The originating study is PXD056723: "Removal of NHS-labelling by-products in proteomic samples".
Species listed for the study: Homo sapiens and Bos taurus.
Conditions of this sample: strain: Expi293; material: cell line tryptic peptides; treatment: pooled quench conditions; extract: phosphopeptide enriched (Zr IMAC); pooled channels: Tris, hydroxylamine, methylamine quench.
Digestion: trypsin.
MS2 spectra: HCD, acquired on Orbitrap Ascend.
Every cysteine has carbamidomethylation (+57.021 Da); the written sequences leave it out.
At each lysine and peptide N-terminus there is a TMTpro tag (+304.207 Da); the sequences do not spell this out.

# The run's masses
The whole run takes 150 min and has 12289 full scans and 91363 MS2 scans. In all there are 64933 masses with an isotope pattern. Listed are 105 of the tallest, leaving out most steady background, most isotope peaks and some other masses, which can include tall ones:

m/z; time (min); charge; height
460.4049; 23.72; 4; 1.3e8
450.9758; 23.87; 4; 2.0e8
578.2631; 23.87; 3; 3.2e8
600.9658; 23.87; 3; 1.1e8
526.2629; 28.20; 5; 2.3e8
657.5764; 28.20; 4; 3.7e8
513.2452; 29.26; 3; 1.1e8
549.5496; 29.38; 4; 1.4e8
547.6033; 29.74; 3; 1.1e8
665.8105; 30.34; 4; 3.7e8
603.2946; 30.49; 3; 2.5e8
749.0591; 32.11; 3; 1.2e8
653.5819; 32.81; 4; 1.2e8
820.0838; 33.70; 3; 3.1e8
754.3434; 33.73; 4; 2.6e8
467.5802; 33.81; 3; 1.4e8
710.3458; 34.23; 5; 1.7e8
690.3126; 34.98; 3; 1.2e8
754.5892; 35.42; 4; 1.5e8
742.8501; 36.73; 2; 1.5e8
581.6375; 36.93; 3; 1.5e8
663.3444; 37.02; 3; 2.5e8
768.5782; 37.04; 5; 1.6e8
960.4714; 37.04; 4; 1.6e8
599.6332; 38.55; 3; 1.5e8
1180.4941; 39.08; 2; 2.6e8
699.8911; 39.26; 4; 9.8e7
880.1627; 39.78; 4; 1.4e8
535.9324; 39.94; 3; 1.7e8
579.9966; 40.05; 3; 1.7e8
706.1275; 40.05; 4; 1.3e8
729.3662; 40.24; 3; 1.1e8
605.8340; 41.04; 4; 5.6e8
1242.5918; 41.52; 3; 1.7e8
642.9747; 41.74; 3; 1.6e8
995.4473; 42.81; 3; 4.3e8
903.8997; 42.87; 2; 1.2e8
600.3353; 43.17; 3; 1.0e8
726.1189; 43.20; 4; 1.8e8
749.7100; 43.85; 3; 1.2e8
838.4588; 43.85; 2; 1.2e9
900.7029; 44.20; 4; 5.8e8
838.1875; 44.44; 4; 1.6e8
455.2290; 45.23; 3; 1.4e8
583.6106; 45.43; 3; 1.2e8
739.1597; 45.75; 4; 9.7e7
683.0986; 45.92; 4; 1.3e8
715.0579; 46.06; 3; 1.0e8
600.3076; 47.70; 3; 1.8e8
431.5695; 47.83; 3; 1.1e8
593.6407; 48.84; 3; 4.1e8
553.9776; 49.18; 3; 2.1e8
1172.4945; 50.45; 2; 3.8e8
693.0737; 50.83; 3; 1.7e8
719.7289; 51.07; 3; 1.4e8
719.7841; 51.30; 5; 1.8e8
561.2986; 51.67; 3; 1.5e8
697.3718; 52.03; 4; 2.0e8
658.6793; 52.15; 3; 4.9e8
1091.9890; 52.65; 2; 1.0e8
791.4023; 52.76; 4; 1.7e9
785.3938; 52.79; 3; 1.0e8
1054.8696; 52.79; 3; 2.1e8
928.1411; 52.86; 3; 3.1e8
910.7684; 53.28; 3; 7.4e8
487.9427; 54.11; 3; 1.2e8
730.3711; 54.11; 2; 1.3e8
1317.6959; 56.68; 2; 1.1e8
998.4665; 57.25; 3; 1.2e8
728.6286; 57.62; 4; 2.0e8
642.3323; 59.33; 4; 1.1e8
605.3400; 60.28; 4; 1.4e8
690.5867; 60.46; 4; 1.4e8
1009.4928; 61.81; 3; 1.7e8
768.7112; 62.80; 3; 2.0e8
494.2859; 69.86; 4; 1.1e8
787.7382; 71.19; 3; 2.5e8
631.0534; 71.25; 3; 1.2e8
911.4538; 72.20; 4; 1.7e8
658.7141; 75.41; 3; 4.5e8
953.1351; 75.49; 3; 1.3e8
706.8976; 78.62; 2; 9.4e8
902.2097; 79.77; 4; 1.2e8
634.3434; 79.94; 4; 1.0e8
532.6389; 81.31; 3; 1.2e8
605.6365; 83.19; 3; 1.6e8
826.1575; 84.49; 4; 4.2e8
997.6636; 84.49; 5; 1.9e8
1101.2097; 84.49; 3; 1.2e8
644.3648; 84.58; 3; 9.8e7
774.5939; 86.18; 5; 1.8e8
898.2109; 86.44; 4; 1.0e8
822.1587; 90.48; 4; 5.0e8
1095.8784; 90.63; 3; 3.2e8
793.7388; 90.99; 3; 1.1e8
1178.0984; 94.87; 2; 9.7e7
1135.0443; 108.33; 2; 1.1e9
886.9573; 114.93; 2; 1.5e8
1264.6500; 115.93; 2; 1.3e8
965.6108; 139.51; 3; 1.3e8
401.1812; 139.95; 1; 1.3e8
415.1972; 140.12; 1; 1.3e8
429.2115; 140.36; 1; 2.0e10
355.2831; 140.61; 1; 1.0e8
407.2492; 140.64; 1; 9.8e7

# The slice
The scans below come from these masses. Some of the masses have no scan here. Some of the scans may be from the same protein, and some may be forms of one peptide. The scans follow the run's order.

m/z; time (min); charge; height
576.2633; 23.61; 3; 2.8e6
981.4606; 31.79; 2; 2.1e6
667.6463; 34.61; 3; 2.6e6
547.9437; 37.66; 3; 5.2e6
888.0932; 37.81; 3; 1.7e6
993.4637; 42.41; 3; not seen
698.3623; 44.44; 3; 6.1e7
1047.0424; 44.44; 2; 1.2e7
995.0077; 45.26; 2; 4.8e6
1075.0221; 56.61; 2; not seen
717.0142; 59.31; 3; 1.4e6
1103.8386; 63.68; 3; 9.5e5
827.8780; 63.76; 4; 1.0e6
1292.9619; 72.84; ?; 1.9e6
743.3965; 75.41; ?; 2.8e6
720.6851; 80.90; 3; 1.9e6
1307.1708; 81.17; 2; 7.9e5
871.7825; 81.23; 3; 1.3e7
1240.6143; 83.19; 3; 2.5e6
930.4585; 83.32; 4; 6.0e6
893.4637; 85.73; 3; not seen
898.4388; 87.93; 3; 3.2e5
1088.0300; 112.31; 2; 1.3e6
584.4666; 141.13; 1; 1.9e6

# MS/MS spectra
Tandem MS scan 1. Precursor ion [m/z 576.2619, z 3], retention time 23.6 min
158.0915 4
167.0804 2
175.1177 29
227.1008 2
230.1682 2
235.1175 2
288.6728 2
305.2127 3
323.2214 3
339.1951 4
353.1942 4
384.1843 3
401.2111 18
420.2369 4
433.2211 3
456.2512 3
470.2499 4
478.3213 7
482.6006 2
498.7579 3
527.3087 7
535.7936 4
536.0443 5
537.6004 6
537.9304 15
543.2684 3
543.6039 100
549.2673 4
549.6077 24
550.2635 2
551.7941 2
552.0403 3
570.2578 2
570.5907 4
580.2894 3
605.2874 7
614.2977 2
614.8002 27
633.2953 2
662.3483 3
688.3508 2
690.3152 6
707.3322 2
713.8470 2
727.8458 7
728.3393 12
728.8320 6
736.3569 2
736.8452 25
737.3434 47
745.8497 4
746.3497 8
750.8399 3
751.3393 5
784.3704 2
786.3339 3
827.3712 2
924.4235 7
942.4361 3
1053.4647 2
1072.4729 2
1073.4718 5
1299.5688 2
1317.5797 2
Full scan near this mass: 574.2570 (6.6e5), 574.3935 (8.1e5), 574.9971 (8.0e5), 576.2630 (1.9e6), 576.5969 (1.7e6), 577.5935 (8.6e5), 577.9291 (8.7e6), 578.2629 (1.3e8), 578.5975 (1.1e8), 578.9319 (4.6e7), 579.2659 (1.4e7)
Fragment ions: 158.0915 is y(1)-NH3 | 175.1177 is y(1) | 227.1008 is int. EP | 235.1175 is int. PH | 288.6728 is b(2)(2+) | 305.2127 is whole tag | 353.1942 is b(3)(2+) | 384.1843 is y(3)-NH3 | 401.2111 is y(3) | 420.2369 is b(1) | 470.2499 is b(5)(2+) | 498.7579 is b(6)(2+) | 543.6039 is precursor-H3PO4(3+) | 570.2578 is precursor-H2O(3+) | 570.5907 is precursor-NH3(3+) | 580.2894 is b(7)(2+) | 605.2874 is y(10)-H3PO4(2+) | 614.8002 is b(8)-H3PO4(2+) | 633.2953 is y(5)-H3PO4 | 688.3508 is b(3)-NH3 | 690.3152 is y(6)-H3PO4 | 727.8458 is b(10)-H3PO4(2+) | 827.3712 is y(7)-H3PO4 | 924.4235 is y(8)-H3PO4 | 1053.4647 is y(9)-H3PO4
Ranked matches:
  DREPHGYS(ph)PER: near certain
Protein: Fibrosin-1-like protein (FBRSL1, Q9HCM7)

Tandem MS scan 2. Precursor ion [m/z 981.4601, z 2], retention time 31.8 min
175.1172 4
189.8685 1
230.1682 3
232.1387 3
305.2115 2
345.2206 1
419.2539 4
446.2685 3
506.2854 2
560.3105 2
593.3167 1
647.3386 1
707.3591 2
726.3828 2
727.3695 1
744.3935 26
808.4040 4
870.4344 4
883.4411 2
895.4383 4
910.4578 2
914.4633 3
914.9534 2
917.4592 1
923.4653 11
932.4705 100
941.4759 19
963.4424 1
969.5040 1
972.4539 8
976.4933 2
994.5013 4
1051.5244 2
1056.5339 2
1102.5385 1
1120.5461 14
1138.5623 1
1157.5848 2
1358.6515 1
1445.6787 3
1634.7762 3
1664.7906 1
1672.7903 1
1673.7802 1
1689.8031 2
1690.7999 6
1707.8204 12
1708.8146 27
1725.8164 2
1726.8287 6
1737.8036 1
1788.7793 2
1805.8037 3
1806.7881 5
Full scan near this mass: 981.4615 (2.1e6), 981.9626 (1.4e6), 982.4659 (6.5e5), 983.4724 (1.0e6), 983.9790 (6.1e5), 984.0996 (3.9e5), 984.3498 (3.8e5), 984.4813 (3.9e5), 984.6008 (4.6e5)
Fragment ions: 175.1172 is y(1) | 232.1387 is y(2) | 305.2115 is whole tag | 345.2206 is y(3) | 419.2539 is b(1) | 446.2685 is y(4) | 506.2854 is b(2) | 560.3105 is y(5) | 593.3167 is b(3) | 647.3386 is y(6) | 707.3591 is b(4) | 726.3828 is y(7)-H2O | 727.3695 is y(7)-NH3 | 744.3935 is y(7) | 808.4040 is b(5) | 870.4344 is y(9)-H3PO4 | 895.4383 is b(6) | 932.4705 is precursor-H3PO4(2+) | 969.5040 is y(10)-H3PO4 | 972.4539 is precursor-H2O(2+) | 976.4933 is b(7)-H2O | 994.5013 is b(7) | 1051.5244 is b(8) | 1056.5339 is y(11)-H3PO4 | 1120.5461 is b(9)-H3PO4 | 1157.5848 is y(12)-H3PO4 | 1358.6515 is y(14)-H3PO4 | 1445.6787 is y(15)-H3PO4
Ranked matches:
  NSSNTSVGS(ph)PSNTIGR: near certain
Protein: Isoform 4 of CLIP-associating protein 1 (CLASP1, Q7Z460-4) (or a close relative)

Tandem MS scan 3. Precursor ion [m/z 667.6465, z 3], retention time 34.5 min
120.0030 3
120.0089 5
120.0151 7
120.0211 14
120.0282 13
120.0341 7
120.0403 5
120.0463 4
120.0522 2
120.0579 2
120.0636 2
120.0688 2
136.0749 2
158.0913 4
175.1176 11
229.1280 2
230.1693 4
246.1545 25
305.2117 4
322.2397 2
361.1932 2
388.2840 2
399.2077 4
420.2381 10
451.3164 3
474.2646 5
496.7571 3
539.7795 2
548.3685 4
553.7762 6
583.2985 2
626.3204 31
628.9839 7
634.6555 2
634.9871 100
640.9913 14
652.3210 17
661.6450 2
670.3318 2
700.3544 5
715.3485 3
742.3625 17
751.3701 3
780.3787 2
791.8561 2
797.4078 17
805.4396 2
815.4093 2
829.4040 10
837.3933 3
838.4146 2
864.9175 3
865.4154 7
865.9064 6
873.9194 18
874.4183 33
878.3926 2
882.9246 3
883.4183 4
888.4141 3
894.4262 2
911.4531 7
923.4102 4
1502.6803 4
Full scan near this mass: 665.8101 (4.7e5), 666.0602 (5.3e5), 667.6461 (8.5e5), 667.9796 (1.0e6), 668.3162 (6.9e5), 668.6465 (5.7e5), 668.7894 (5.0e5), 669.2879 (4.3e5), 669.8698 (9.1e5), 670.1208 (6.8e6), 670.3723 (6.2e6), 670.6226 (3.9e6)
Fragment ions: 136.0749 is Y immonium | 158.0913 is y(1)-NH3 | 175.1176 is y(1) | 229.1280 is y(2)-NH3 | 246.1545 is y(2) | 305.2117 is whole tag | 399.2077 is y(7)(2+) | 420.2381 is b(1) | 474.2646 is y(4) | 496.7571 is b(6)-H3PO4(2+) | 553.7762 is b(7)-H3PO4(2+) | 583.2985 is b(2) | 626.3204 is y(11)(2+) | 634.9871 is precursor-H3PO4(3+) | 652.3210 is b(3)-H3PO4 | 661.6450 is precursor-H2O(3+) | 700.3544 is y(6) | 715.3485 is b(10)-H3PO4(2+) | 742.3625 is y(13)-H3PO4(2+) | 780.3787 is y(7)-NH3 | 797.4078 is y(7) | 829.4040 is b(12)-H3PO4(2+) | 864.9175 is b(13)-H3PO4(2+) | 878.3926 is b(12)(2+) | 894.4262 is y(8)-NH3 | 911.4531 is y(8)
Ranked matches:
  DYS(ph)PSRNPPEVEAR: very likely
Protein: Fibrosin-1-like protein (FBRSL1, Q9HCM7)

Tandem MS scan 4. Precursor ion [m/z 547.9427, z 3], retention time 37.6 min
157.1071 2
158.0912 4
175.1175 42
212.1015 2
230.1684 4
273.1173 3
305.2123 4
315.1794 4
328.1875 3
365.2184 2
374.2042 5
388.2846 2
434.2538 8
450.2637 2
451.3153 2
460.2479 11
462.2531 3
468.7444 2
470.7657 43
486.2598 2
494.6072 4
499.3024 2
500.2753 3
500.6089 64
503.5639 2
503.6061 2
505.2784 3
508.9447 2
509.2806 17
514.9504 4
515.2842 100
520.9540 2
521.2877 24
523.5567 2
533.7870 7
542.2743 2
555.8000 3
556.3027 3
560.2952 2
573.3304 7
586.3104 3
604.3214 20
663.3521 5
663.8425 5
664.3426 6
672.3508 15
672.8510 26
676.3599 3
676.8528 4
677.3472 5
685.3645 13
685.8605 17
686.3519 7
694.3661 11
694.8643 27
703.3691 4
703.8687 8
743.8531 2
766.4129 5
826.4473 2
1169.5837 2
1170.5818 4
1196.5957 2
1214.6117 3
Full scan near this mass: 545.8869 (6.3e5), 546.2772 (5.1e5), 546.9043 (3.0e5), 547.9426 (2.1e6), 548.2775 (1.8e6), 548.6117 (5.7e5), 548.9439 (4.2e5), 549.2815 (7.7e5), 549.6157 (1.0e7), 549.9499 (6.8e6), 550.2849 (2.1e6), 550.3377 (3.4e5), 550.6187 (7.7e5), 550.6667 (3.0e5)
Fragment ions: 157.1071 is y(1)-H2O | 158.0912 is y(1)-NH3 | 175.1175 is y(1) | 212.1015 is int. PN | 273.1173 is y(2)-NH3 | 305.2123 is whole tag | 365.2184 is y(6)(2+) | 434.2538 is b(1) | 460.2479 is y(4) | 462.2531 is y(8)-NH3(2+) | 470.7657 is y(8)(2+) | 486.2598 is b(6)-H3PO4(2+) | 505.2784 is y(9)-H3PO4(2+) | 515.2842 is precursor-H3PO4(3+) | 555.8000 is y(10)-H3PO4(2+) | 556.3027 is y(5)-NH3 | 573.3304 is y(5) | 604.3214 is b(3)-H3PO4 | 685.3645 is b(10)-H3PO4(2+) | 685.8605 is b(10)-H3PO4(2+) 13C | 826.4473 is y(7)-NH3
Ranked matches:
  ETS(ph)PNRIGLDR: very likely
Protein: Isoform 4 of CLIP-associating protein 1 (CLASP1, Q7Z460-4) (or a close relative)

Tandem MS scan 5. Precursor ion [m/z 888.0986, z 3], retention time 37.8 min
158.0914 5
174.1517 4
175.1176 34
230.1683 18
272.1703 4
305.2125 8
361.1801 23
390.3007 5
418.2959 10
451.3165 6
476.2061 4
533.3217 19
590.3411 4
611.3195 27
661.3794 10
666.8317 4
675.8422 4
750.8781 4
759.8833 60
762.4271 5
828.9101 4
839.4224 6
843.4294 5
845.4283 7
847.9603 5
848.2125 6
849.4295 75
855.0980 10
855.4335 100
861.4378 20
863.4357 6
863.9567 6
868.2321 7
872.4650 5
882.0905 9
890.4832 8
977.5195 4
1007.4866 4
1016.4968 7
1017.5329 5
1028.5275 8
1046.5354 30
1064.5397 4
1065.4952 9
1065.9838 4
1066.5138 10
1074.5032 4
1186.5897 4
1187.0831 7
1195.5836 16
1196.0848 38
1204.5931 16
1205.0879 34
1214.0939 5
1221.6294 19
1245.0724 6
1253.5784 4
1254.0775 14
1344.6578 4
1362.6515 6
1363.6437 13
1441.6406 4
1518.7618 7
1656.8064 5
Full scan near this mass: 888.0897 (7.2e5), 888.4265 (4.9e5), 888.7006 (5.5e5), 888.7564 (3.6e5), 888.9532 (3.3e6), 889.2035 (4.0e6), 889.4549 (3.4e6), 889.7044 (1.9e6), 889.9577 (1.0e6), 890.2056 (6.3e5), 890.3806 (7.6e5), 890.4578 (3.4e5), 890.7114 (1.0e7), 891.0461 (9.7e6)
Fragment ions: 158.0914 is y(1)-NH3 | 175.1176 is y(1) | 305.2125 is whole tag | 361.1801 is y(3) | 390.3007 is a(1) | 418.2959 is b(1) | 476.2061 is y(4) | 533.3217 is b(2) | 590.3411 is b(3) | 611.3195 is y(8)(2+) | 661.3794 is b(4) | 666.8317 is y(9)-H2O(2+) | 675.8422 is y(9)(2+) | 750.8781 is y(11)-H2O(2+) | 759.8833 is y(11)(2+) | 762.4271 is b(5) | 855.4335 is precursor-H3PO4(3+) | 882.0905 is precursor-H2O(3+) | 890.4832 is b(6) | 977.5195 is b(7) | 1016.4968 is y(17)-H3PO4(2+) | 1046.5354 is b(8)-H3PO4 | 1195.5836 is b(18)-H3PO4(2+) | 1196.0848 is b(18)-H3PO4(2+) 13C | 1221.6294 is y(8) | 1441.6406 is b(11) | 1518.7618 is y(11)
Ranked matches:
  IDGATQSS(ph)PAEPKSEDADR: near certain
Protein: Leucine-rich repeat flightless-interacting protein 1 (LRRFIP1, Q32MZ4)

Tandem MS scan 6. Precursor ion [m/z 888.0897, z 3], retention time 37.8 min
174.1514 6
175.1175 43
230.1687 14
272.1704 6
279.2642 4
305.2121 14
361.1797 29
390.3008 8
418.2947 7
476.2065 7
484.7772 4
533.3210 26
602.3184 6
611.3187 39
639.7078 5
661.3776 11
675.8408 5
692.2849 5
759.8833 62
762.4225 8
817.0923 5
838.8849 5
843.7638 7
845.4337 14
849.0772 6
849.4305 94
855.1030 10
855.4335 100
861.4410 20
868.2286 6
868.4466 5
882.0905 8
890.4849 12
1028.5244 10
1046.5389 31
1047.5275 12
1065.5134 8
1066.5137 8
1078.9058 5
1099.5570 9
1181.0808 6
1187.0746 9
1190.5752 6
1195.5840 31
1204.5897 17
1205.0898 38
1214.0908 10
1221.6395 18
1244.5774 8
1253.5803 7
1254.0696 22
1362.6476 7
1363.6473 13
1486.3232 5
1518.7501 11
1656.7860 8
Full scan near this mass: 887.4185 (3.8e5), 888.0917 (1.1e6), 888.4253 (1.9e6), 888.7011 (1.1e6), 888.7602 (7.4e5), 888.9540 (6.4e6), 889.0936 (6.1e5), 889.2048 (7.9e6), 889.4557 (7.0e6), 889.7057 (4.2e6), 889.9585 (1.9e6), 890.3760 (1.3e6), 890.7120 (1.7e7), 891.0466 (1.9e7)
The same precursor as scan 5 and at about the same time. The peaks in common include that scan's y(1), y(3), y(4), y(8), y(8)(2+), y(9)(2+), y(11) and y(11)(2+).
Fragment ions: 175.1175 is y(1) | 305.2121 is whole tag | 361.1797 is y(3) | 390.3008 is a(1) | 418.2947 is b(1) | 476.2065 is y(4) | 533.3210 is b(2) | 602.3184 is y(8)-H2O(2+) | 611.3187 is y(8)(2+) | 661.3776 is b(4) | 675.8408 is y(9)(2+) | 692.2849 is y(6) | 759.8833 is y(11)(2+) | 762.4225 is b(5) | 855.4335 is precursor-H3PO4(3+) | 882.0905 is precursor-H2O(3+) | 890.4849 is b(6) | 1046.5389 is b(8)-H3PO4 | 1187.0746 is b(17)(2+) | 1195.5840 is b(18)-H3PO4(2+) | 1204.5897 is y(8)-NH3 | 1221.6395 is y(8) | 1244.5774 is b(18)(2+) | 1518.7501 is y(11)
Ranked matches:
  IDGATQSS(ph)PAEPKSEDADR: likely
  IDGATQS(ph)SPAEPKSEDADR: long shot
Positional isomers that this scan does not fully resolve.
Protein: Leucine-rich repeat flightless-interacting protein 1 (LRRFIP1, Q32MZ4)

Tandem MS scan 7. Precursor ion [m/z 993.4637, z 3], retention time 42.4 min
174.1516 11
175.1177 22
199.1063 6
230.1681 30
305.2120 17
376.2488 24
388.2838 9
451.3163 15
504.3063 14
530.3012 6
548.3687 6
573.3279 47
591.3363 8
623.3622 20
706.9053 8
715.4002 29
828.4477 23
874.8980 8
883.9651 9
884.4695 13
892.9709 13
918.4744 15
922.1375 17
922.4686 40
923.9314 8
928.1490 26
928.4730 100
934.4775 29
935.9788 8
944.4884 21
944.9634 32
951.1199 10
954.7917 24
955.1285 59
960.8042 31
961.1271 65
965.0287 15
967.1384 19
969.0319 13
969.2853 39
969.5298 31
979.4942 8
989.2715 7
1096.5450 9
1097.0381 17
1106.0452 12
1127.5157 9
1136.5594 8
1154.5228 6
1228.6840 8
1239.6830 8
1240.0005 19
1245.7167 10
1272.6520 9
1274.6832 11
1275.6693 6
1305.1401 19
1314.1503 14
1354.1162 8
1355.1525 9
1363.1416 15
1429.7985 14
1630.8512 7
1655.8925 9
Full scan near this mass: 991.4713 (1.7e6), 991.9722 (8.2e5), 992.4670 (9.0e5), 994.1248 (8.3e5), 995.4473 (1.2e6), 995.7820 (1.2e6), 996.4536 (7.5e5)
Fragment ions: 175.1177 is y(1) | 305.2120 is whole tag | 376.2488 is b(1) | 504.3063 is b(2) | 530.3012 is y(5) | 573.3279 is b(3)-H3PO4 | 623.3622 is y(9)(2+) | 715.4002 is y(11)(2+) | 828.4477 is y(13)(2+) | 883.9651 is y(14)-H2O(2+) | 884.4695 is y(14)-H2O(2+) 13C | 892.9709 is y(14)(2+) | 960.8042 is precursor-H3PO4(3+) | 1228.6840 is y(9)-NH3 | 1245.7167 is y(9) | 1429.7985 is y(11) | 1655.8925 is y(13)
Ranked matches:
  AQS(ph)PSS(ph)GDEPEPSPGKENAGLR: long shot
  AQS(ph)PS(ph)SGDEPEPSPGKENAGLR: long shot
  AQSPS(ph)S(ph)GDEPEPSPGKENAGLR: long shot
Positional isomers that this scan does not fully resolve.
Protein: Fibrosin-1-like protein (FBRSL1, Q9HCM7)

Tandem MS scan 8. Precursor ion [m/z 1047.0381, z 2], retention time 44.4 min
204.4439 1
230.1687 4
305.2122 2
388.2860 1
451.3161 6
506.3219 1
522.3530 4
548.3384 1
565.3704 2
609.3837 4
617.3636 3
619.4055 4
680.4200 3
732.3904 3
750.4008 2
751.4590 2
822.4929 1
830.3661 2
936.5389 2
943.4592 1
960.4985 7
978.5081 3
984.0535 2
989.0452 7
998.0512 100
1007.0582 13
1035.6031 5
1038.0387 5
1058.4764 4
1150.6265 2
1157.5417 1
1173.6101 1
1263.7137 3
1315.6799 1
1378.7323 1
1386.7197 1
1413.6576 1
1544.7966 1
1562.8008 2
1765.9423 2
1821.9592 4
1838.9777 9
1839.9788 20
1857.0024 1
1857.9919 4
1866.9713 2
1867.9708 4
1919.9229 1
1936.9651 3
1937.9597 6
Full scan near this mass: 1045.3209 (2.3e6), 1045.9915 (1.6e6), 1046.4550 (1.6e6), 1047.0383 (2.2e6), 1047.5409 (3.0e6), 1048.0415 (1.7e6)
Fragment ions: 305.2122 is whole tag | 451.3161 is y(1) | 522.3530 is y(2) | 548.3384 is b(2) | 609.3837 is y(3) | 617.3636 is b(3)-H3PO4 | 680.4200 is y(4) | 732.3904 is b(4)-H3PO4 | 751.4590 is y(5) | 822.4929 is y(6) | 830.3661 is b(4) | 936.5389 is y(7) | 960.4985 is b(6)-H3PO4 | 998.0512 is precursor-H3PO4(2+) | 1035.6031 is y(8) | 1038.0387 is precursor-H2O(2+) | 1058.4764 is b(6) | 1150.6265 is y(9) | 1157.5417 is b(7) | 1173.6101 is b(8)-H3PO4 | 1263.7137 is y(10) | 1315.6799 is b(10)-H3PO4 | 1378.7323 is y(11) | 1386.7197 is b(11)-H3PO4 | 1413.6576 is b(10) | 1544.7966 is b(13)-H3PO4
Ranked matches:
  SRS(ph)DIDVNAAASAK: very likely
  S(ph)RSDIDVNAAASAK: long shot
Positional isomers that this scan does not fully resolve.
Protein: Isoform 4 of CLIP-associating protein 1 (CLASP1, Q7Z460-4) (or a close relative)

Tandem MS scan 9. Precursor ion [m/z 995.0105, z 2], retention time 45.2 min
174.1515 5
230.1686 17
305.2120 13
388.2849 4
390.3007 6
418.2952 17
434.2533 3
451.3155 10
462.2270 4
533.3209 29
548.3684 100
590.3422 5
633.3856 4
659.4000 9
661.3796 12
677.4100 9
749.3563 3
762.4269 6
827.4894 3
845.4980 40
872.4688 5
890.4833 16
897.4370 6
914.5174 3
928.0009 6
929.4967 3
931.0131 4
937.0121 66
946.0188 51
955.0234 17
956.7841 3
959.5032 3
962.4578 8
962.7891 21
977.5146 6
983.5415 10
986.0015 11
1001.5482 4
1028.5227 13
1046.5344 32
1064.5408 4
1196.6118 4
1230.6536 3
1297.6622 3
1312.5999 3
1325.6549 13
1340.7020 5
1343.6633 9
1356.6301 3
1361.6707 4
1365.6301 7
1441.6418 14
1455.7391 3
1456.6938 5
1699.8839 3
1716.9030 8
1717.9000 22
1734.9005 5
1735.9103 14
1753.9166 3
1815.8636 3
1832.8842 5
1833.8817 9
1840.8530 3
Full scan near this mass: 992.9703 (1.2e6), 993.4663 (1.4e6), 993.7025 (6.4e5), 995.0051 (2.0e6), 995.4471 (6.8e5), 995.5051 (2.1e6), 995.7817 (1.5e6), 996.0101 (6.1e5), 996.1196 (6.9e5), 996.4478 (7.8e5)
Against scan 5, the neutral mass is about 673.27 Da lighter. The peaks in common include scan 5's b(1), b(2), b(3), b(4), b(5), b(6), b(7) and b(11). Shifted by that mass: that scan's y(8) to 548.3684 (y(2) here), y(11) to 845.4980 (y(5) here).
Fragment ions: 305.2120 is whole tag | 390.3007 is a(1) | 418.2952 is b(1) | 451.3155 is y(1) | 533.3209 is b(2) | 548.3684 is y(2) | 590.3422 is b(3) | 633.3856 is a(4) | 659.4000 is y(3)-H2O | 661.3796 is b(4) | 677.4100 is y(3) | 762.4269 is b(5) | 827.4894 is y(5)-H2O | 845.4980 is y(5) | 872.4688 is b(6)-H2O | 890.4833 is b(6) | 914.5174 is y(6)-H3PO4 | 946.0188 is precursor-H3PO4(2+) | 959.5032 is b(7)-H2O | 977.5146 is b(7) | 986.0015 is precursor-H2O(2+) | 1001.5482 is y(7)-H3PO4 | 1046.5344 is b(8)-H3PO4 | 1230.6536 is y(9)-H3PO4 | 1312.5999 is b(10) | 1343.6633 is b(11)-H3PO4 | 1441.6418 is b(11) | 1456.6938 is y(11)
Ranked matches:
  IDGATQSS(ph)PAEPK: near certain
Protein: Leucine-rich repeat flightless-interacting protein 1 (LRRFIP1, Q32MZ4)

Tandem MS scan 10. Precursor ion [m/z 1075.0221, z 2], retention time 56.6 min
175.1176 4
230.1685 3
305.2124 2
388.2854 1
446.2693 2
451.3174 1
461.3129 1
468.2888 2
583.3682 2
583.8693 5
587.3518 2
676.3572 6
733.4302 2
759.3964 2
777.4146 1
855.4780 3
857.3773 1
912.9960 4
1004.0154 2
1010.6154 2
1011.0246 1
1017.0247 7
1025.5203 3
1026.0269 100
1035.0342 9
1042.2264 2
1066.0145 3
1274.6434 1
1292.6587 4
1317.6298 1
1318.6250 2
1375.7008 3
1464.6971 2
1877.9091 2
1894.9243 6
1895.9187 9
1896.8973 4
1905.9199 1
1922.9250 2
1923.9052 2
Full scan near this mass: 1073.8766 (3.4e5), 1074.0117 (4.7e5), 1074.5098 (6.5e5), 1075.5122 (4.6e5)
Fragment ions: 175.1176 is y(1) | 305.2124 is whole tag | 446.2693 is y(4) | 461.3129 is b(1) | 587.3518 is b(3)-H3PO4 | 676.3572 is y(6) | 759.3964 is b(5)-H3PO4 | 857.3773 is b(5) | 1026.0269 is precursor-H3PO4(2+) | 1066.0145 is precursor-H2O(2+) | 1274.6434 is y(12)-H2O | 1292.6587 is y(12) | 1375.7008 is b(11)-H3PO4 | 1464.6971 is y(14)
Ranked matches:
  RGS(ph)GDTSISIDTEASIR: very likely
Protein: Leucine-rich repeat flightless-interacting protein 1 (LRRFIP1, Q32MZ4)

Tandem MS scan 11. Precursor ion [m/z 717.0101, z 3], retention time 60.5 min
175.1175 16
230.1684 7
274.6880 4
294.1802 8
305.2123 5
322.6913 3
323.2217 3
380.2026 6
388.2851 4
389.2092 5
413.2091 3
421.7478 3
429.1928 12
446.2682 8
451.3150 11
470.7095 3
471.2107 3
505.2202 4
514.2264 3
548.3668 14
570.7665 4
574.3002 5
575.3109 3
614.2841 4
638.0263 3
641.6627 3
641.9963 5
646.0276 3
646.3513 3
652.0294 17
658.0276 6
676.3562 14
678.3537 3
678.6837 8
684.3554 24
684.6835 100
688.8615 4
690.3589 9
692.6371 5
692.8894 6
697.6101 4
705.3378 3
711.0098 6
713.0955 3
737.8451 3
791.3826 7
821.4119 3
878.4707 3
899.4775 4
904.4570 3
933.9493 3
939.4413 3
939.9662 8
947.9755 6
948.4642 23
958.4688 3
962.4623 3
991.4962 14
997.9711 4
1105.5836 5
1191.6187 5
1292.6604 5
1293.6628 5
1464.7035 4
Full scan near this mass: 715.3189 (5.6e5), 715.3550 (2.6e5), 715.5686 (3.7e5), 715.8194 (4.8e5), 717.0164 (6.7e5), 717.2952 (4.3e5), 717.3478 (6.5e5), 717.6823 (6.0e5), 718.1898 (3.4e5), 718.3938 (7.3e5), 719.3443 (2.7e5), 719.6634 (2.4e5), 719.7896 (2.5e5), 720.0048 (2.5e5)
Same neutral mass as scan 10, at another charge, but 4 min later. Recurring here: scan 10's y(1), y(4), y(6), y(12) and y(14).
Fragment ions: 175.1175 is y(1) | 294.1802 is b(3)-H3PO4(2+) | 305.2123 is whole tag | 322.6913 is b(4)-H3PO4(2+) | 380.2026 is b(5)-H3PO4(2+) | 429.1928 is b(5)(2+) | 446.2682 is y(4) | 470.7095 is b(6)-H2O(2+) | 471.2107 is b(6)-H2O(2+) 13C | 514.2264 is b(7)-H2O(2+) | 570.7665 is b(8)-H2O(2+) | 574.3002 is b(9)-H3PO4(2+) | 575.3109 is y(5) | 614.2841 is b(9)-H2O(2+) | 676.3562 is y(6) | 684.3554 is precursor-H3PO4(3+) | 711.0098 is precursor-H2O(3+) | 791.3826 is y(7) | 904.4570 is y(8) | 991.4962 is y(9) | 1191.6187 is y(11) | 1292.6604 is y(12) | 1293.6628 is y(12) 13C | 1464.7035 is y(14)
Ranked matches:
  RGS(ph)GDTSISIDTEASIR: near certain
Protein: Leucine-rich repeat flightless-interacting protein 1 (LRRFIP1, Q32MZ4)

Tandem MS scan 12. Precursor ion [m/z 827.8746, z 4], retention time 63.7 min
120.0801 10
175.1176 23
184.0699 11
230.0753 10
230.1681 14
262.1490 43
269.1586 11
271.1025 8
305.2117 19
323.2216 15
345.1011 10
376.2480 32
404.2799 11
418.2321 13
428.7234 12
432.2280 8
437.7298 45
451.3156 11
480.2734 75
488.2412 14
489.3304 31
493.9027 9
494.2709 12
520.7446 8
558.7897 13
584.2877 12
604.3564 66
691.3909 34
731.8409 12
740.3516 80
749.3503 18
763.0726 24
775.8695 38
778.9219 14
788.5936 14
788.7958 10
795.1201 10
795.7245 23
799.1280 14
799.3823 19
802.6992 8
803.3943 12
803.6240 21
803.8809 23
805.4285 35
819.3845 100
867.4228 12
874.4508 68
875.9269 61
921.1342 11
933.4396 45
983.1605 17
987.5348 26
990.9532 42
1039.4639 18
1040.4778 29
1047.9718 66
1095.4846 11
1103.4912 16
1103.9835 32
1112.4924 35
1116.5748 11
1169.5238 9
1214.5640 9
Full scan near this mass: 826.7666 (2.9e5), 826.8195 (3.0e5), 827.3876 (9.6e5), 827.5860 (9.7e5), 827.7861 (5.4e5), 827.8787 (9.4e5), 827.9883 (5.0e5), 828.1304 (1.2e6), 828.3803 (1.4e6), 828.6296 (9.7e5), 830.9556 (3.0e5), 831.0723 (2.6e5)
Fragment ions: 120.0801 is F immonium | 175.1176 is y(1) | 230.0753 is int. ND | 262.1490 is y(2) | 305.2117 is whole tag | 345.1011 is int. NDD | 376.2480 is b(1) | 488.2412 is y(4) | 489.3304 is b(2) | 493.9027 is y(13)(3+) | 520.7446 is y(9)(2+) | 584.2877 is y(16)(3+) | 604.3564 is b(3) | 691.3909 is b(4) | 731.8409 is y(13)-NH3(2+) | 740.3516 is y(13)(2+) | 749.3503 is y(6) | 775.8695 is y(14)(2+) | 805.4285 is b(5) | 819.3845 is y(15)(2+) | 874.4508 is b(6)-H3PO4 | 875.9269 is y(16)(2+) | 933.4396 is y(17)(2+) | 987.5348 is b(7)-H3PO4 | 990.9532 is y(18)(2+) | 1039.4639 is y(19)-NH3(2+) | 1040.4778 is y(9) | 1047.9718 is y(19)(2+) | 1103.4912 is y(20)-H2O(2+) | 1103.9835 is y(20)-NH3(2+) | 1112.4924 is y(20)(2+) | 1116.5748 is b(8)-H3PO4 | 1169.5238 is y(10)
Ranked matches:
  ALDSNS(ph)LENDDLSAPGREPGHFNPESR: near certain
Protein: Leucine-rich repeat flightless-interacting protein 1 (LRRFIP1, Q32MZ4)

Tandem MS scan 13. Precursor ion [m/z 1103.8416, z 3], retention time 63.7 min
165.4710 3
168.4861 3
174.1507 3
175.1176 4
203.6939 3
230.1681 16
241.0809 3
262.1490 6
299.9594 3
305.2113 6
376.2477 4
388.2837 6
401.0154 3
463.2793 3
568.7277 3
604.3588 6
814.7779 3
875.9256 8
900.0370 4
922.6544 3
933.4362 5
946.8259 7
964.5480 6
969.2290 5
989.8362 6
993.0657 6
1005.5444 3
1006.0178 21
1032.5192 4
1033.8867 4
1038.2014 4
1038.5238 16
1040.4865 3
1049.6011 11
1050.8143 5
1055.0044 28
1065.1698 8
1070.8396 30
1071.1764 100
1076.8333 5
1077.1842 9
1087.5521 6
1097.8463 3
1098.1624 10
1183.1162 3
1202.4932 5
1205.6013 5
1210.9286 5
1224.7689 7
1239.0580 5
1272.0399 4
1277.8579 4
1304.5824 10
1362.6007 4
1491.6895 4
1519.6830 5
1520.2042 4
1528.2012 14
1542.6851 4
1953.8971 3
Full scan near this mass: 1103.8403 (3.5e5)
Fragment ions: 175.1176 is y(1) | 262.1490 is y(2) | 305.2113 is whole tag | 376.2477 is b(1) | 604.3588 is b(3) | 875.9256 is y(16)(2+) | 933.4362 is y(17)(2+) | 1040.4865 is y(9) | 1070.8396 is precursor-H3PO4(3+) | 1071.1764 is precursor-H3PO4(3+) 13C
Ranked matches:
  ALDS(ph)NSLENDDLSAPGREPGHFNPESR selected as M+1: toss-up
  ALDSNS(ph)LENDDLSAPGREPGHFNPESR selected as M+1: long shot
  ALDS(ph)NSLEN(deam)DDLSAPGREPGHFNPESR: long shot
  ALDS(ph)N(deam)SLENDDLSAPGREPGHFNPESR: long shot
Protein: Leucine-rich repeat flightless-interacting protein 1 (LRRFIP1, Q32MZ4)

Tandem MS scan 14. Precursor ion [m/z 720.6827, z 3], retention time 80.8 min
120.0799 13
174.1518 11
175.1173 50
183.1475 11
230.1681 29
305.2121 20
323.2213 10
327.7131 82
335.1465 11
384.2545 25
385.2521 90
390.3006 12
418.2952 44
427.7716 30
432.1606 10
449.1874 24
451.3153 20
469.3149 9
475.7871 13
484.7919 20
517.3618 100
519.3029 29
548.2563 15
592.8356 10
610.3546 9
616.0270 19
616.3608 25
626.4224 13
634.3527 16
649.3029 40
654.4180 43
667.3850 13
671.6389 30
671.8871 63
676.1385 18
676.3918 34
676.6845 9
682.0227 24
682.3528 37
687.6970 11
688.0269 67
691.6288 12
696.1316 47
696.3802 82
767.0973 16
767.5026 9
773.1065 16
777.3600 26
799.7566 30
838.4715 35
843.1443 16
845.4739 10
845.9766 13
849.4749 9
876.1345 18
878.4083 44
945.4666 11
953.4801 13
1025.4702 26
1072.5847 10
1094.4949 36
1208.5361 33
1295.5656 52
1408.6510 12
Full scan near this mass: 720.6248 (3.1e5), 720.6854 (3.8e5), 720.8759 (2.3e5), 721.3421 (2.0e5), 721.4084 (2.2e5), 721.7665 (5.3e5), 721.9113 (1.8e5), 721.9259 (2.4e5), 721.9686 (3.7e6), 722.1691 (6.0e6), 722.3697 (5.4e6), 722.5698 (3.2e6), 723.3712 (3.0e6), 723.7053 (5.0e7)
Fragment ions: 120.0799 is F immonium | 175.1173 is y(1) | 305.2121 is whole tag | 327.7131 is b(3)(2+) | 335.1465 is y(2) | 384.2545 is b(4)(2+) | 390.3006 is a(1) | 418.2952 is b(1) | 427.7716 is b(5)(2+) | 432.1606 is y(3)-NH3 | 449.1874 is y(3) | 475.7871 is b(6)-H2O(2+) | 484.7919 is b(6)(2+) | 517.3618 is b(2) | 519.3029 is b(7)-H3PO4(2+) | 548.2563 is y(4) | 592.8356 is b(8)-H3PO4(2+) | 626.4224 is a(3) | 649.3029 is y(5) | 654.4180 is b(3) | 688.0269 is precursor-H3PO4(3+) | 767.5026 is b(4) | 777.3600 is y(6) | 878.4083 is y(7) | 1025.4702 is y(8) | 1094.4949 is y(9)-H3PO4 | 1208.5361 is y(10)-H3PO4 | 1295.5656 is y(11)-H3PO4 | 1408.6510 is y(12)-H3PO4
Ranked matches:
  IVHLSNS(ph)FTQTVNCR: near certain
Protein: Phosphatidylinositol 4-kinase type 2-beta (PI4K2B, Q8TCG2)

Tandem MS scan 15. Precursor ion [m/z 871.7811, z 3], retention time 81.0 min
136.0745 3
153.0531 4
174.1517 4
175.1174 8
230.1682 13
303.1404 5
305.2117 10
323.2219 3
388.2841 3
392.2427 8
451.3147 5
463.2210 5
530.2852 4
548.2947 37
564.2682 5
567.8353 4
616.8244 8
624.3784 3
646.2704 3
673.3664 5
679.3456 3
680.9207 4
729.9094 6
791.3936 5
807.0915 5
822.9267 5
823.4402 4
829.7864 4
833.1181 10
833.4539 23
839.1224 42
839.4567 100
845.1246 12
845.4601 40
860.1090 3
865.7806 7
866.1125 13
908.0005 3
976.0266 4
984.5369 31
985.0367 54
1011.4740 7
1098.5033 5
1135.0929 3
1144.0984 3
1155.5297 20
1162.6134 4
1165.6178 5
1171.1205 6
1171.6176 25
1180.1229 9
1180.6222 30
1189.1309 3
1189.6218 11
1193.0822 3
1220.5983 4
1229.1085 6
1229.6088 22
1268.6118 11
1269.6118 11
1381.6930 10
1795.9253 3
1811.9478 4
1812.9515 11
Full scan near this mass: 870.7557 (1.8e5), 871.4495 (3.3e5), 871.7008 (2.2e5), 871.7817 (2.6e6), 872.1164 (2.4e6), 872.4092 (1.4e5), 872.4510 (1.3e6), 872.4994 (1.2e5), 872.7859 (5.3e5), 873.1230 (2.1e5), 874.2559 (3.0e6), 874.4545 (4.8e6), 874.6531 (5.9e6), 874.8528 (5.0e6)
Fragment ions: 136.0745 is Y immonium | 175.1174 is y(1) | 305.2117 is whole tag | 392.2427 is b(1) | 463.2210 is y(5) | 548.2947 is b(3)-H3PO4 | 564.2682 is y(6) | 567.8353 is b(6)-H3PO4(2+) | 616.8244 is b(6)(2+) | 624.3784 is b(7)-H3PO4(2+) | 646.2704 is b(3) | 673.3664 is b(7)(2+) | 680.9207 is b(8)-H3PO4(2+) | 729.9094 is b(8)(2+) | 791.3936 is y(9) | 839.1224 is precursor-H3PO4(3+) | 839.4567 is precursor-H3PO4(3+) 13C | 865.7806 is precursor-H2O(3+) | 866.1125 is precursor-NH3(3+) | 976.0266 is y(18)-NH3(2+) | 984.5369 is y(18)(2+) | 985.0367 is y(18)(2+) 13C | 1011.4740 is y(11) | 1098.5033 is y(12) | 1155.5297 is y(13) | 1171.1205 is b(20)-H3PO4(2+) | 1268.6118 is y(14) | 1269.6118 is y(14) 13C | 1381.6930 is y(15)
Ranked matches:
  SSS(ph)PGKLLGSGYGGLTGGSSR: very likely
  SS(ph)SPGKLLGSGYGGLTGGSSR: long shot
Positional isomers that this scan does not fully resolve.
Protein: Isoform 4 of CLIP-associating protein 1 (CLASP1, Q7Z460-4) (or a close relative)

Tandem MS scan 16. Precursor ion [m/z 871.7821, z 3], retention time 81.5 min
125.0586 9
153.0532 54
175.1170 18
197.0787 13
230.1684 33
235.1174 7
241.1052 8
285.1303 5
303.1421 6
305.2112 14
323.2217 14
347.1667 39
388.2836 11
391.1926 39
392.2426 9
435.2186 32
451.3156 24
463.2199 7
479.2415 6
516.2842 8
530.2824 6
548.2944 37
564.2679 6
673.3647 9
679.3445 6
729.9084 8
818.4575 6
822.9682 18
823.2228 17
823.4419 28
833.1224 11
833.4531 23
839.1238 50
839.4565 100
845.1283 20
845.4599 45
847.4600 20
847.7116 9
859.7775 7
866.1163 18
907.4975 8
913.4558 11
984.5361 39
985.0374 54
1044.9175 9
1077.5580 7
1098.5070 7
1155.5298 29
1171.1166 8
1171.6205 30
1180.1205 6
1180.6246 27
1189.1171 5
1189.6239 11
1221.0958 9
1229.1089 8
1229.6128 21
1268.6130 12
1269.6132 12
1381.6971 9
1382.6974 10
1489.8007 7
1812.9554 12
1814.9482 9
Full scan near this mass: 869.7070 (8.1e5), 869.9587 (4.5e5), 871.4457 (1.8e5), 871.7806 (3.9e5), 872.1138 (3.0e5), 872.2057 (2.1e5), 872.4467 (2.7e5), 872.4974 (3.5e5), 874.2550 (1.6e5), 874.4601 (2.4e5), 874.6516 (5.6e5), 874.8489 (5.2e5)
The same precursor as scan 15 and at about the same time. Shared peaks include that scan's y(1), y(5), y(6), y(12), y(13), y(14), y(15) and y(18)(2+).
Fragment ions: 175.1170 is y(1) | 305.2112 is whole tag | 391.1926 is int. YGGL | 392.2426 is b(1) | 463.2199 is y(5) | 548.2944 is b(3)-H3PO4 | 564.2679 is y(6) | 673.3647 is b(7)(2+) | 729.9084 is b(8)(2+) | 839.1238 is precursor-H3PO4(3+) | 839.4565 is precursor-H3PO4(3+) 13C | 907.4975 is y(16)(2+) | 984.5361 is y(18)(2+) | 985.0374 is y(18)(2+) 13C | 1098.5070 is y(12) | 1155.5298 is y(13) | 1171.1166 is b(20)-H3PO4(2+) | 1268.6130 is y(14) | 1269.6132 is y(14) 13C | 1381.6971 is y(15) | 1382.6974 is y(15) 13C
Ranked matches:
  SSS(ph)PGKLLGSGYGGLTGGSSR: very likely
  SS(ph)SPGKLLGSGYGGLTGGSSR: long shot
Positional isomers that this scan does not fully resolve.
Protein: Isoform 4 of CLIP-associating protein 1 (CLASP1, Q7Z460-4) (or a close relative)

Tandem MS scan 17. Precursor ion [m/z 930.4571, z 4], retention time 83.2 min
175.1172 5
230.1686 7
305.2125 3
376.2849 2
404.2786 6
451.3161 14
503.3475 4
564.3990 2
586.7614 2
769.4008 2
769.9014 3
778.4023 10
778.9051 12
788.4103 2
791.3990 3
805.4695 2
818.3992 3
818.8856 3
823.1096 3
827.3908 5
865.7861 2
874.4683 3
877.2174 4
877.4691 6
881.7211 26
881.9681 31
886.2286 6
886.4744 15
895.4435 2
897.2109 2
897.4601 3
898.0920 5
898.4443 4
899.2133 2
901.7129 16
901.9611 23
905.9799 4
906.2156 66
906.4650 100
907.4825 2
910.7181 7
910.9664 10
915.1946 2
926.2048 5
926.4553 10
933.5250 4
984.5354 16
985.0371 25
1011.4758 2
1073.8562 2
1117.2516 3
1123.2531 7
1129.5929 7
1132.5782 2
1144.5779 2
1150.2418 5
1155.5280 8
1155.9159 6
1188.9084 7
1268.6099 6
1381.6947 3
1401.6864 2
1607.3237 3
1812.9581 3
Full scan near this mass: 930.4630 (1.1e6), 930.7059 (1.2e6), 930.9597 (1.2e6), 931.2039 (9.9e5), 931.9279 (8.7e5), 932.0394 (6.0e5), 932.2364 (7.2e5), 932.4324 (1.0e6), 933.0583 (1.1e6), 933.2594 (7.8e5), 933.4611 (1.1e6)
Fragment ions: 175.1172 is y(1) | 305.2125 is whole tag | 376.2849 is a(1) | 404.2786 is b(1) | 503.3475 is b(2) | 791.3990 is y(9) | 805.4695 is b(5) | 827.3908 is b(13)-H3PO4(2+) | 926.2048 is precursor-NH3(4+) | 926.4553 is precursor-NH3(4+) 13C | 933.5250 is b(6) | 984.5354 is y(18)(2+) | 985.0371 is y(18)(2+) 13C | 1011.4758 is y(11) | 1155.5280 is y(13) | 1268.6099 is y(14) | 1381.6947 is y(15)
Ranked matches:
  VVSQSQPGS(ph)RSSS(ph)PGKLLGSGYGGLTGGSSR: long shot
  VVSQSQPGSRS(ph)SS(ph)PGKLLGSGYGGLTGGSSR: long shot
  VVSQSQPGSRSS(ph)S(ph)PGKLLGSGYGGLTGGSSR: long shot
Positional isomers that this scan does not fully resolve.
Protein: Isoform 4 of CLIP-associating protein 1 (CLASP1, Q7Z460-4), if the peptide is right

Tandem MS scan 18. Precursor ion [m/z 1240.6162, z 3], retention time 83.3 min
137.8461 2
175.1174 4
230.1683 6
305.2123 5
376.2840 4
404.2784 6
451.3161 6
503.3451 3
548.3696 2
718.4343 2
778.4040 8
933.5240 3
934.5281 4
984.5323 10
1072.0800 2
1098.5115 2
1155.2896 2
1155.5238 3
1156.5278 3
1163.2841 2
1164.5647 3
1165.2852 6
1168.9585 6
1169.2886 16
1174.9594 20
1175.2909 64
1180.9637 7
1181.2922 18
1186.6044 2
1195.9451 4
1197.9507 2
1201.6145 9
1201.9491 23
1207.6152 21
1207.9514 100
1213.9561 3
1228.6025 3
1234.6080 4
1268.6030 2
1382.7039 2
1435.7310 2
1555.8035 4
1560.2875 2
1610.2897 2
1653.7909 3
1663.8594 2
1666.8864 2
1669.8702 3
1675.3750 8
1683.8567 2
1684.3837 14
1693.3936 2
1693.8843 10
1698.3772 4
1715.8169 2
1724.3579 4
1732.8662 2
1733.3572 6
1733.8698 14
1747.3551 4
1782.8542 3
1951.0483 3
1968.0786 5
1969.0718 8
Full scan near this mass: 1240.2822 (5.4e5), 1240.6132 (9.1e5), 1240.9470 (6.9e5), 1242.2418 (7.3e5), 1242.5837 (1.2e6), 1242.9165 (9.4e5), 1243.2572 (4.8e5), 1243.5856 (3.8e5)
Fragment ions: 175.1174 is y(1) | 305.2123 is whole tag | 376.2840 is a(1) | 404.2784 is b(1) | 503.3451 is b(2) | 718.4343 is b(4) | 933.5240 is b(6) | 934.5281 is b(6) 13C | 984.5323 is y(18)(2+) | 1098.5115 is y(12) | 1155.5238 is y(13) | 1156.5278 is y(13) 13C | 1207.6152 is precursor-H3PO4(3+) | 1207.9514 is precursor-H3PO4(3+) 13C | 1234.6080 is precursor-NH3(3+) | 1268.6030 is y(14) | 1653.7909 is b(13)-H3PO4 | 1951.0483 is y(18)-NH3 | 1968.0786 is y(18) | 1969.0718 is y(18) 13C
Ranked matches:
  VVSQSQPGS(ph)RSSS(ph)PGKLLGSGYGGLTGGSSR selected as M+1: long shot
  VVSQSQPGSRS(ph)SS(ph)PGKLLGSGYGGLTGGSSR selected as M+1: long shot
  VVSQSQPGSRSS(ph)S(ph)PGKLLGSGYGGLTGGSSR selected as M+1: long shot
Positional isomers that this scan does not fully resolve.
Protein: Isoform 4 of CLIP-associating protein 1 (CLASP1, Q7Z460-4), if the peptide is right

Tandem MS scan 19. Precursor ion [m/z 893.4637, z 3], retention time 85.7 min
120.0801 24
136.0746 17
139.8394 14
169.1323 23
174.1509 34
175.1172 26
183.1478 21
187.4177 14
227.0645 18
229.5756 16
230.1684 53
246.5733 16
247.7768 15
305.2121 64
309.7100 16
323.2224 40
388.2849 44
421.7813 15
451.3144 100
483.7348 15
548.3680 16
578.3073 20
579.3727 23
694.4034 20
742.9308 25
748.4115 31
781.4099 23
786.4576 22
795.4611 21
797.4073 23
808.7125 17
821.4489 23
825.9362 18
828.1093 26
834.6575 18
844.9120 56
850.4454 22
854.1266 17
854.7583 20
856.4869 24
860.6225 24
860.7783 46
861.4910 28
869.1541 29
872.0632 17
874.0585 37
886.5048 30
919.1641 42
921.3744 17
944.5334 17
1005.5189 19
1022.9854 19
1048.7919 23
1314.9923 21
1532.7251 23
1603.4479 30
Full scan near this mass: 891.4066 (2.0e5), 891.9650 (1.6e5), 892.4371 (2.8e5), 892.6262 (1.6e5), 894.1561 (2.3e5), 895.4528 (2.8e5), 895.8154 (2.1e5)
Fragment ions: no ion series assigned
Ranked matches: no peptide assigned

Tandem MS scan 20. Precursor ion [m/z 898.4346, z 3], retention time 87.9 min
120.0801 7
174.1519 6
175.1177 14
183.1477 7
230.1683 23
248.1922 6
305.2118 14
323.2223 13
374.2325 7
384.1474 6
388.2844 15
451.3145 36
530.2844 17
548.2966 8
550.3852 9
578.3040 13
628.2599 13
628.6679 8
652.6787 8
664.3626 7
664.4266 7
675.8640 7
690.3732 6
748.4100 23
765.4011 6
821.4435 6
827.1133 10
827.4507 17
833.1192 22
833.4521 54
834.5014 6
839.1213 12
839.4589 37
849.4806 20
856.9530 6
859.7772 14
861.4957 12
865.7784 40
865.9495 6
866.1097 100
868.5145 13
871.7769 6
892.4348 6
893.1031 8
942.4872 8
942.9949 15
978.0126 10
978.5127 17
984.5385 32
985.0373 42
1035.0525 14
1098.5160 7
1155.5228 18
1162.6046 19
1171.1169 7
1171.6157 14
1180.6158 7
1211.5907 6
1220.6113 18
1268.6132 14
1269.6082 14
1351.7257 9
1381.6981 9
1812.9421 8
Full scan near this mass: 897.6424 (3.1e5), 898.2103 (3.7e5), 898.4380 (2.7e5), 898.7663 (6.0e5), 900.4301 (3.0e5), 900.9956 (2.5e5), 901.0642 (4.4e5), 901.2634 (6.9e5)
Against scan 16, the neutral mass is about 79.96 Da heavier. The peaks in common include scan 16's y(1), y(12), y(13), y(14), y(15) and y(18)(2+).
Fragment ions: 175.1177 is y(1) | 305.2118 is whole tag | 628.2599 is b(3)-H3PO4 | 664.3626 is b(7)-H3PO4(2+) | 821.4435 is b(11)-H3PO4(2+) | 865.7784 is precursor-H3PO4(3+) | 866.1097 is precursor-H3PO4(3+) 13C | 892.4348 is precursor-H2O(3+) | 984.5385 is y(18)(2+) | 985.0373 is y(18)(2+) 13C | 1098.5160 is y(12) | 1155.5228 is y(13) | 1268.6132 is y(14) | 1269.6082 is y(14) 13C | 1381.6981 is y(15)
Ranked matches:
  S(ph)SS(ph)PGKLLGSGYGGLTGGSSR: toss-up
  SS(ph)S(ph)PGKLLGSGYGGLTGGSSR: long shot
  S(ph)S(ph)SPGKLLGSGYGGLTGGSSR: long shot
Positional isomers that this scan does not fully resolve.
Protein: Isoform 4 of CLIP-associating protein 1 (CLASP1, Q7Z460-4) (or a close relative)

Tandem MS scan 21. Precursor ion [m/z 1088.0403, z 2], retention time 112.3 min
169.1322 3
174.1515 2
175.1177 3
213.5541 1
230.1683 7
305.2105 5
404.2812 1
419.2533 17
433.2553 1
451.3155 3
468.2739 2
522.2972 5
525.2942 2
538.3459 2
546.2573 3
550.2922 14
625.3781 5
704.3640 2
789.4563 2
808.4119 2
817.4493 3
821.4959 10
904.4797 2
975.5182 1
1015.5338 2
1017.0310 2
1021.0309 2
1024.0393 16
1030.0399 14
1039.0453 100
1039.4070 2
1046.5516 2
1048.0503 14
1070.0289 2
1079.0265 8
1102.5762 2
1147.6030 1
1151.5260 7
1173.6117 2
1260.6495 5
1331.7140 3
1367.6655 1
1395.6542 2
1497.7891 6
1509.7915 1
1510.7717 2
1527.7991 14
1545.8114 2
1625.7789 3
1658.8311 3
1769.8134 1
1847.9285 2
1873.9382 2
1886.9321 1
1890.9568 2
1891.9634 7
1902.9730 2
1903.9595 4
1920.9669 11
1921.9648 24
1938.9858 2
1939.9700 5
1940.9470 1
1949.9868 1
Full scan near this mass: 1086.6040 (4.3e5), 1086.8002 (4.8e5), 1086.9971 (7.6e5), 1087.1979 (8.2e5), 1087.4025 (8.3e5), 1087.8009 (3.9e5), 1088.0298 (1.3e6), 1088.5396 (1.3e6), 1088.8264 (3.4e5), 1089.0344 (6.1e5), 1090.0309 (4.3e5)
Fragment ions: 175.1177 is y(1) | 305.2105 is whole tag | 419.2533 is b(1) | 522.2972 is a(2) | 546.2573 is y(6)-H3PO4 | 550.2922 is b(2) | 704.3640 is b(4) | 789.4563 is a(5) | 817.4493 is b(5) | 904.4797 is b(6) | 975.5182 is b(7) | 1039.0453 is precursor-H3PO4(2+) | 1046.5516 is b(8) | 1079.0265 is precursor-H2O(2+) | 1102.5762 is y(12)-H3PO4 | 1147.6030 is b(9) | 1173.6117 is y(13)-H3PO4 | 1260.6495 is y(14)-H3PO4 | 1331.7140 is b(11) | 1527.7991 is y(17)-H3PO4 | 1625.7789 is y(17) | 1658.8311 is y(18)-H3PO4 | 1902.9730 is b(18)-H3PO4
Ranked matches:
  NMPGLSAATLASLGGTS(ph)SR: toss-up
  NMPGLSAATLASLGGTSS(ph)R: long shot
  NMPGLSAATLASLGGT(ph)SSR: long shot
  NMPGLSAATLAS(ph)LGGTSSR: long shot
Positional isomers that this scan does not fully resolve.
Protein: Leucine-rich repeat flightless-interacting protein 1 (LRRFIP1, Q32MZ4)

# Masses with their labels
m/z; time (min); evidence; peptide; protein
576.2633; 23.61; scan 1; DREPHGYS(ph)PER; FBRSL1
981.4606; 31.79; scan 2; NSSNTSVGS(ph)PSNTIGR; CLASP1 (or a close relative)
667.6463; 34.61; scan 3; DYS(ph)PSRNPPEVEAR; FBRSL1
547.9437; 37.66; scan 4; ETS(ph)PNRIGLDR; CLASP1 (or a close relative)
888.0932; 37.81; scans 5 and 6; IDGATQSS(ph)PAEPKSEDADR; LRRFIP1
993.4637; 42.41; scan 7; AQS(ph)PSS(ph)GDEPEPSPGKENAGLR (site uncertain); FBRSL1
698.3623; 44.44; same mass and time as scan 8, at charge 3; SRS(ph)DIDVNAAASAK (site uncertain); CLASP1 (or a close relative)
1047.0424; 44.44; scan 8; SRS(ph)DIDVNAAASAK (site uncertain); CLASP1 (or a close relative)
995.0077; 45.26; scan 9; IDGATQSS(ph)PAEPK; LRRFIP1
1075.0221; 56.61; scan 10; RGS(ph)GDTSISIDTEASIR; LRRFIP1
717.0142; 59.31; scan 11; RGS(ph)GDTSISIDTEASIR; LRRFIP1
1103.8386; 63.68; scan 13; ALDS(ph)NSLENDDLSAPGREPGHFNPESR selected as M+1 (modification uncertain); LRRFIP1
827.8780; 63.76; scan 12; ALDSNS(ph)LENDDLSAPGREPGHFNPESR; LRRFIP1
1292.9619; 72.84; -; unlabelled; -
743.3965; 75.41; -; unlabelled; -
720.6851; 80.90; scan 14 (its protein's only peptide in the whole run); IVHLSNS(ph)FTQTVNCR; PI4K2B (rests on one peptide)
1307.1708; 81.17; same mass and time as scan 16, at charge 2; SSS(ph)PGKLLGSGYGGLTGGSSR (site uncertain); CLASP1 (or a close relative)
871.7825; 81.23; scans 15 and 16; SSS(ph)PGKLLGSGYGGLTGGSSR (site uncertain); CLASP1 (or a close relative)
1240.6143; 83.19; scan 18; VVSQSQPGS(ph)RSSS(ph)PGKLLGSGYGGLTGGSSR selected as M+1 (only a guess); CLASP1, if the peptide is right
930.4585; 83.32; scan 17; VVSQSQPGS(ph)RSSS(ph)PGKLLGSGYGGLTGGSSR (only a guess); CLASP1, if the peptide is right
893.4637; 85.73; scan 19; unlabelled; -
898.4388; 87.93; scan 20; S(ph)SS(ph)PGKLLGSGYGGLTGGSSR (site uncertain); CLASP1 (or a close relative)
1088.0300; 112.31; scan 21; NMPGLSAATLASLGGTS(ph)SR (site uncertain); LRRFIP1
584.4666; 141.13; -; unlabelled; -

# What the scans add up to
- Scans 1, 3 and 7: 3 peptides of Fibrosin-1-like protein (FBRSL1, Q9HCM7). These scans cover residues 29-50, 930-940 and 1032-1045 of its 1045 residues.
- Scans 2, 4, 8, 15, 16 and 20: 4 peptides of Isoform 4 of CLIP-associating protein 1 (CLASP1, Q7Z460-4). These scans cover residues 598-611, 693-713, 736-746 and 1061-1076 of its 1477 residues. Each could also come from a close relative. Scans 17 and 18 may belong here too.
- Scans 5, 6, 9, 10, 11, 12, 13 and 21: 5 peptides of Leucine-rich repeat flightless-interacting protein 1 (LRRFIP1, Q32MZ4). These scans cover residues 99-134, 707-725 and 763-789 of its 808 residues.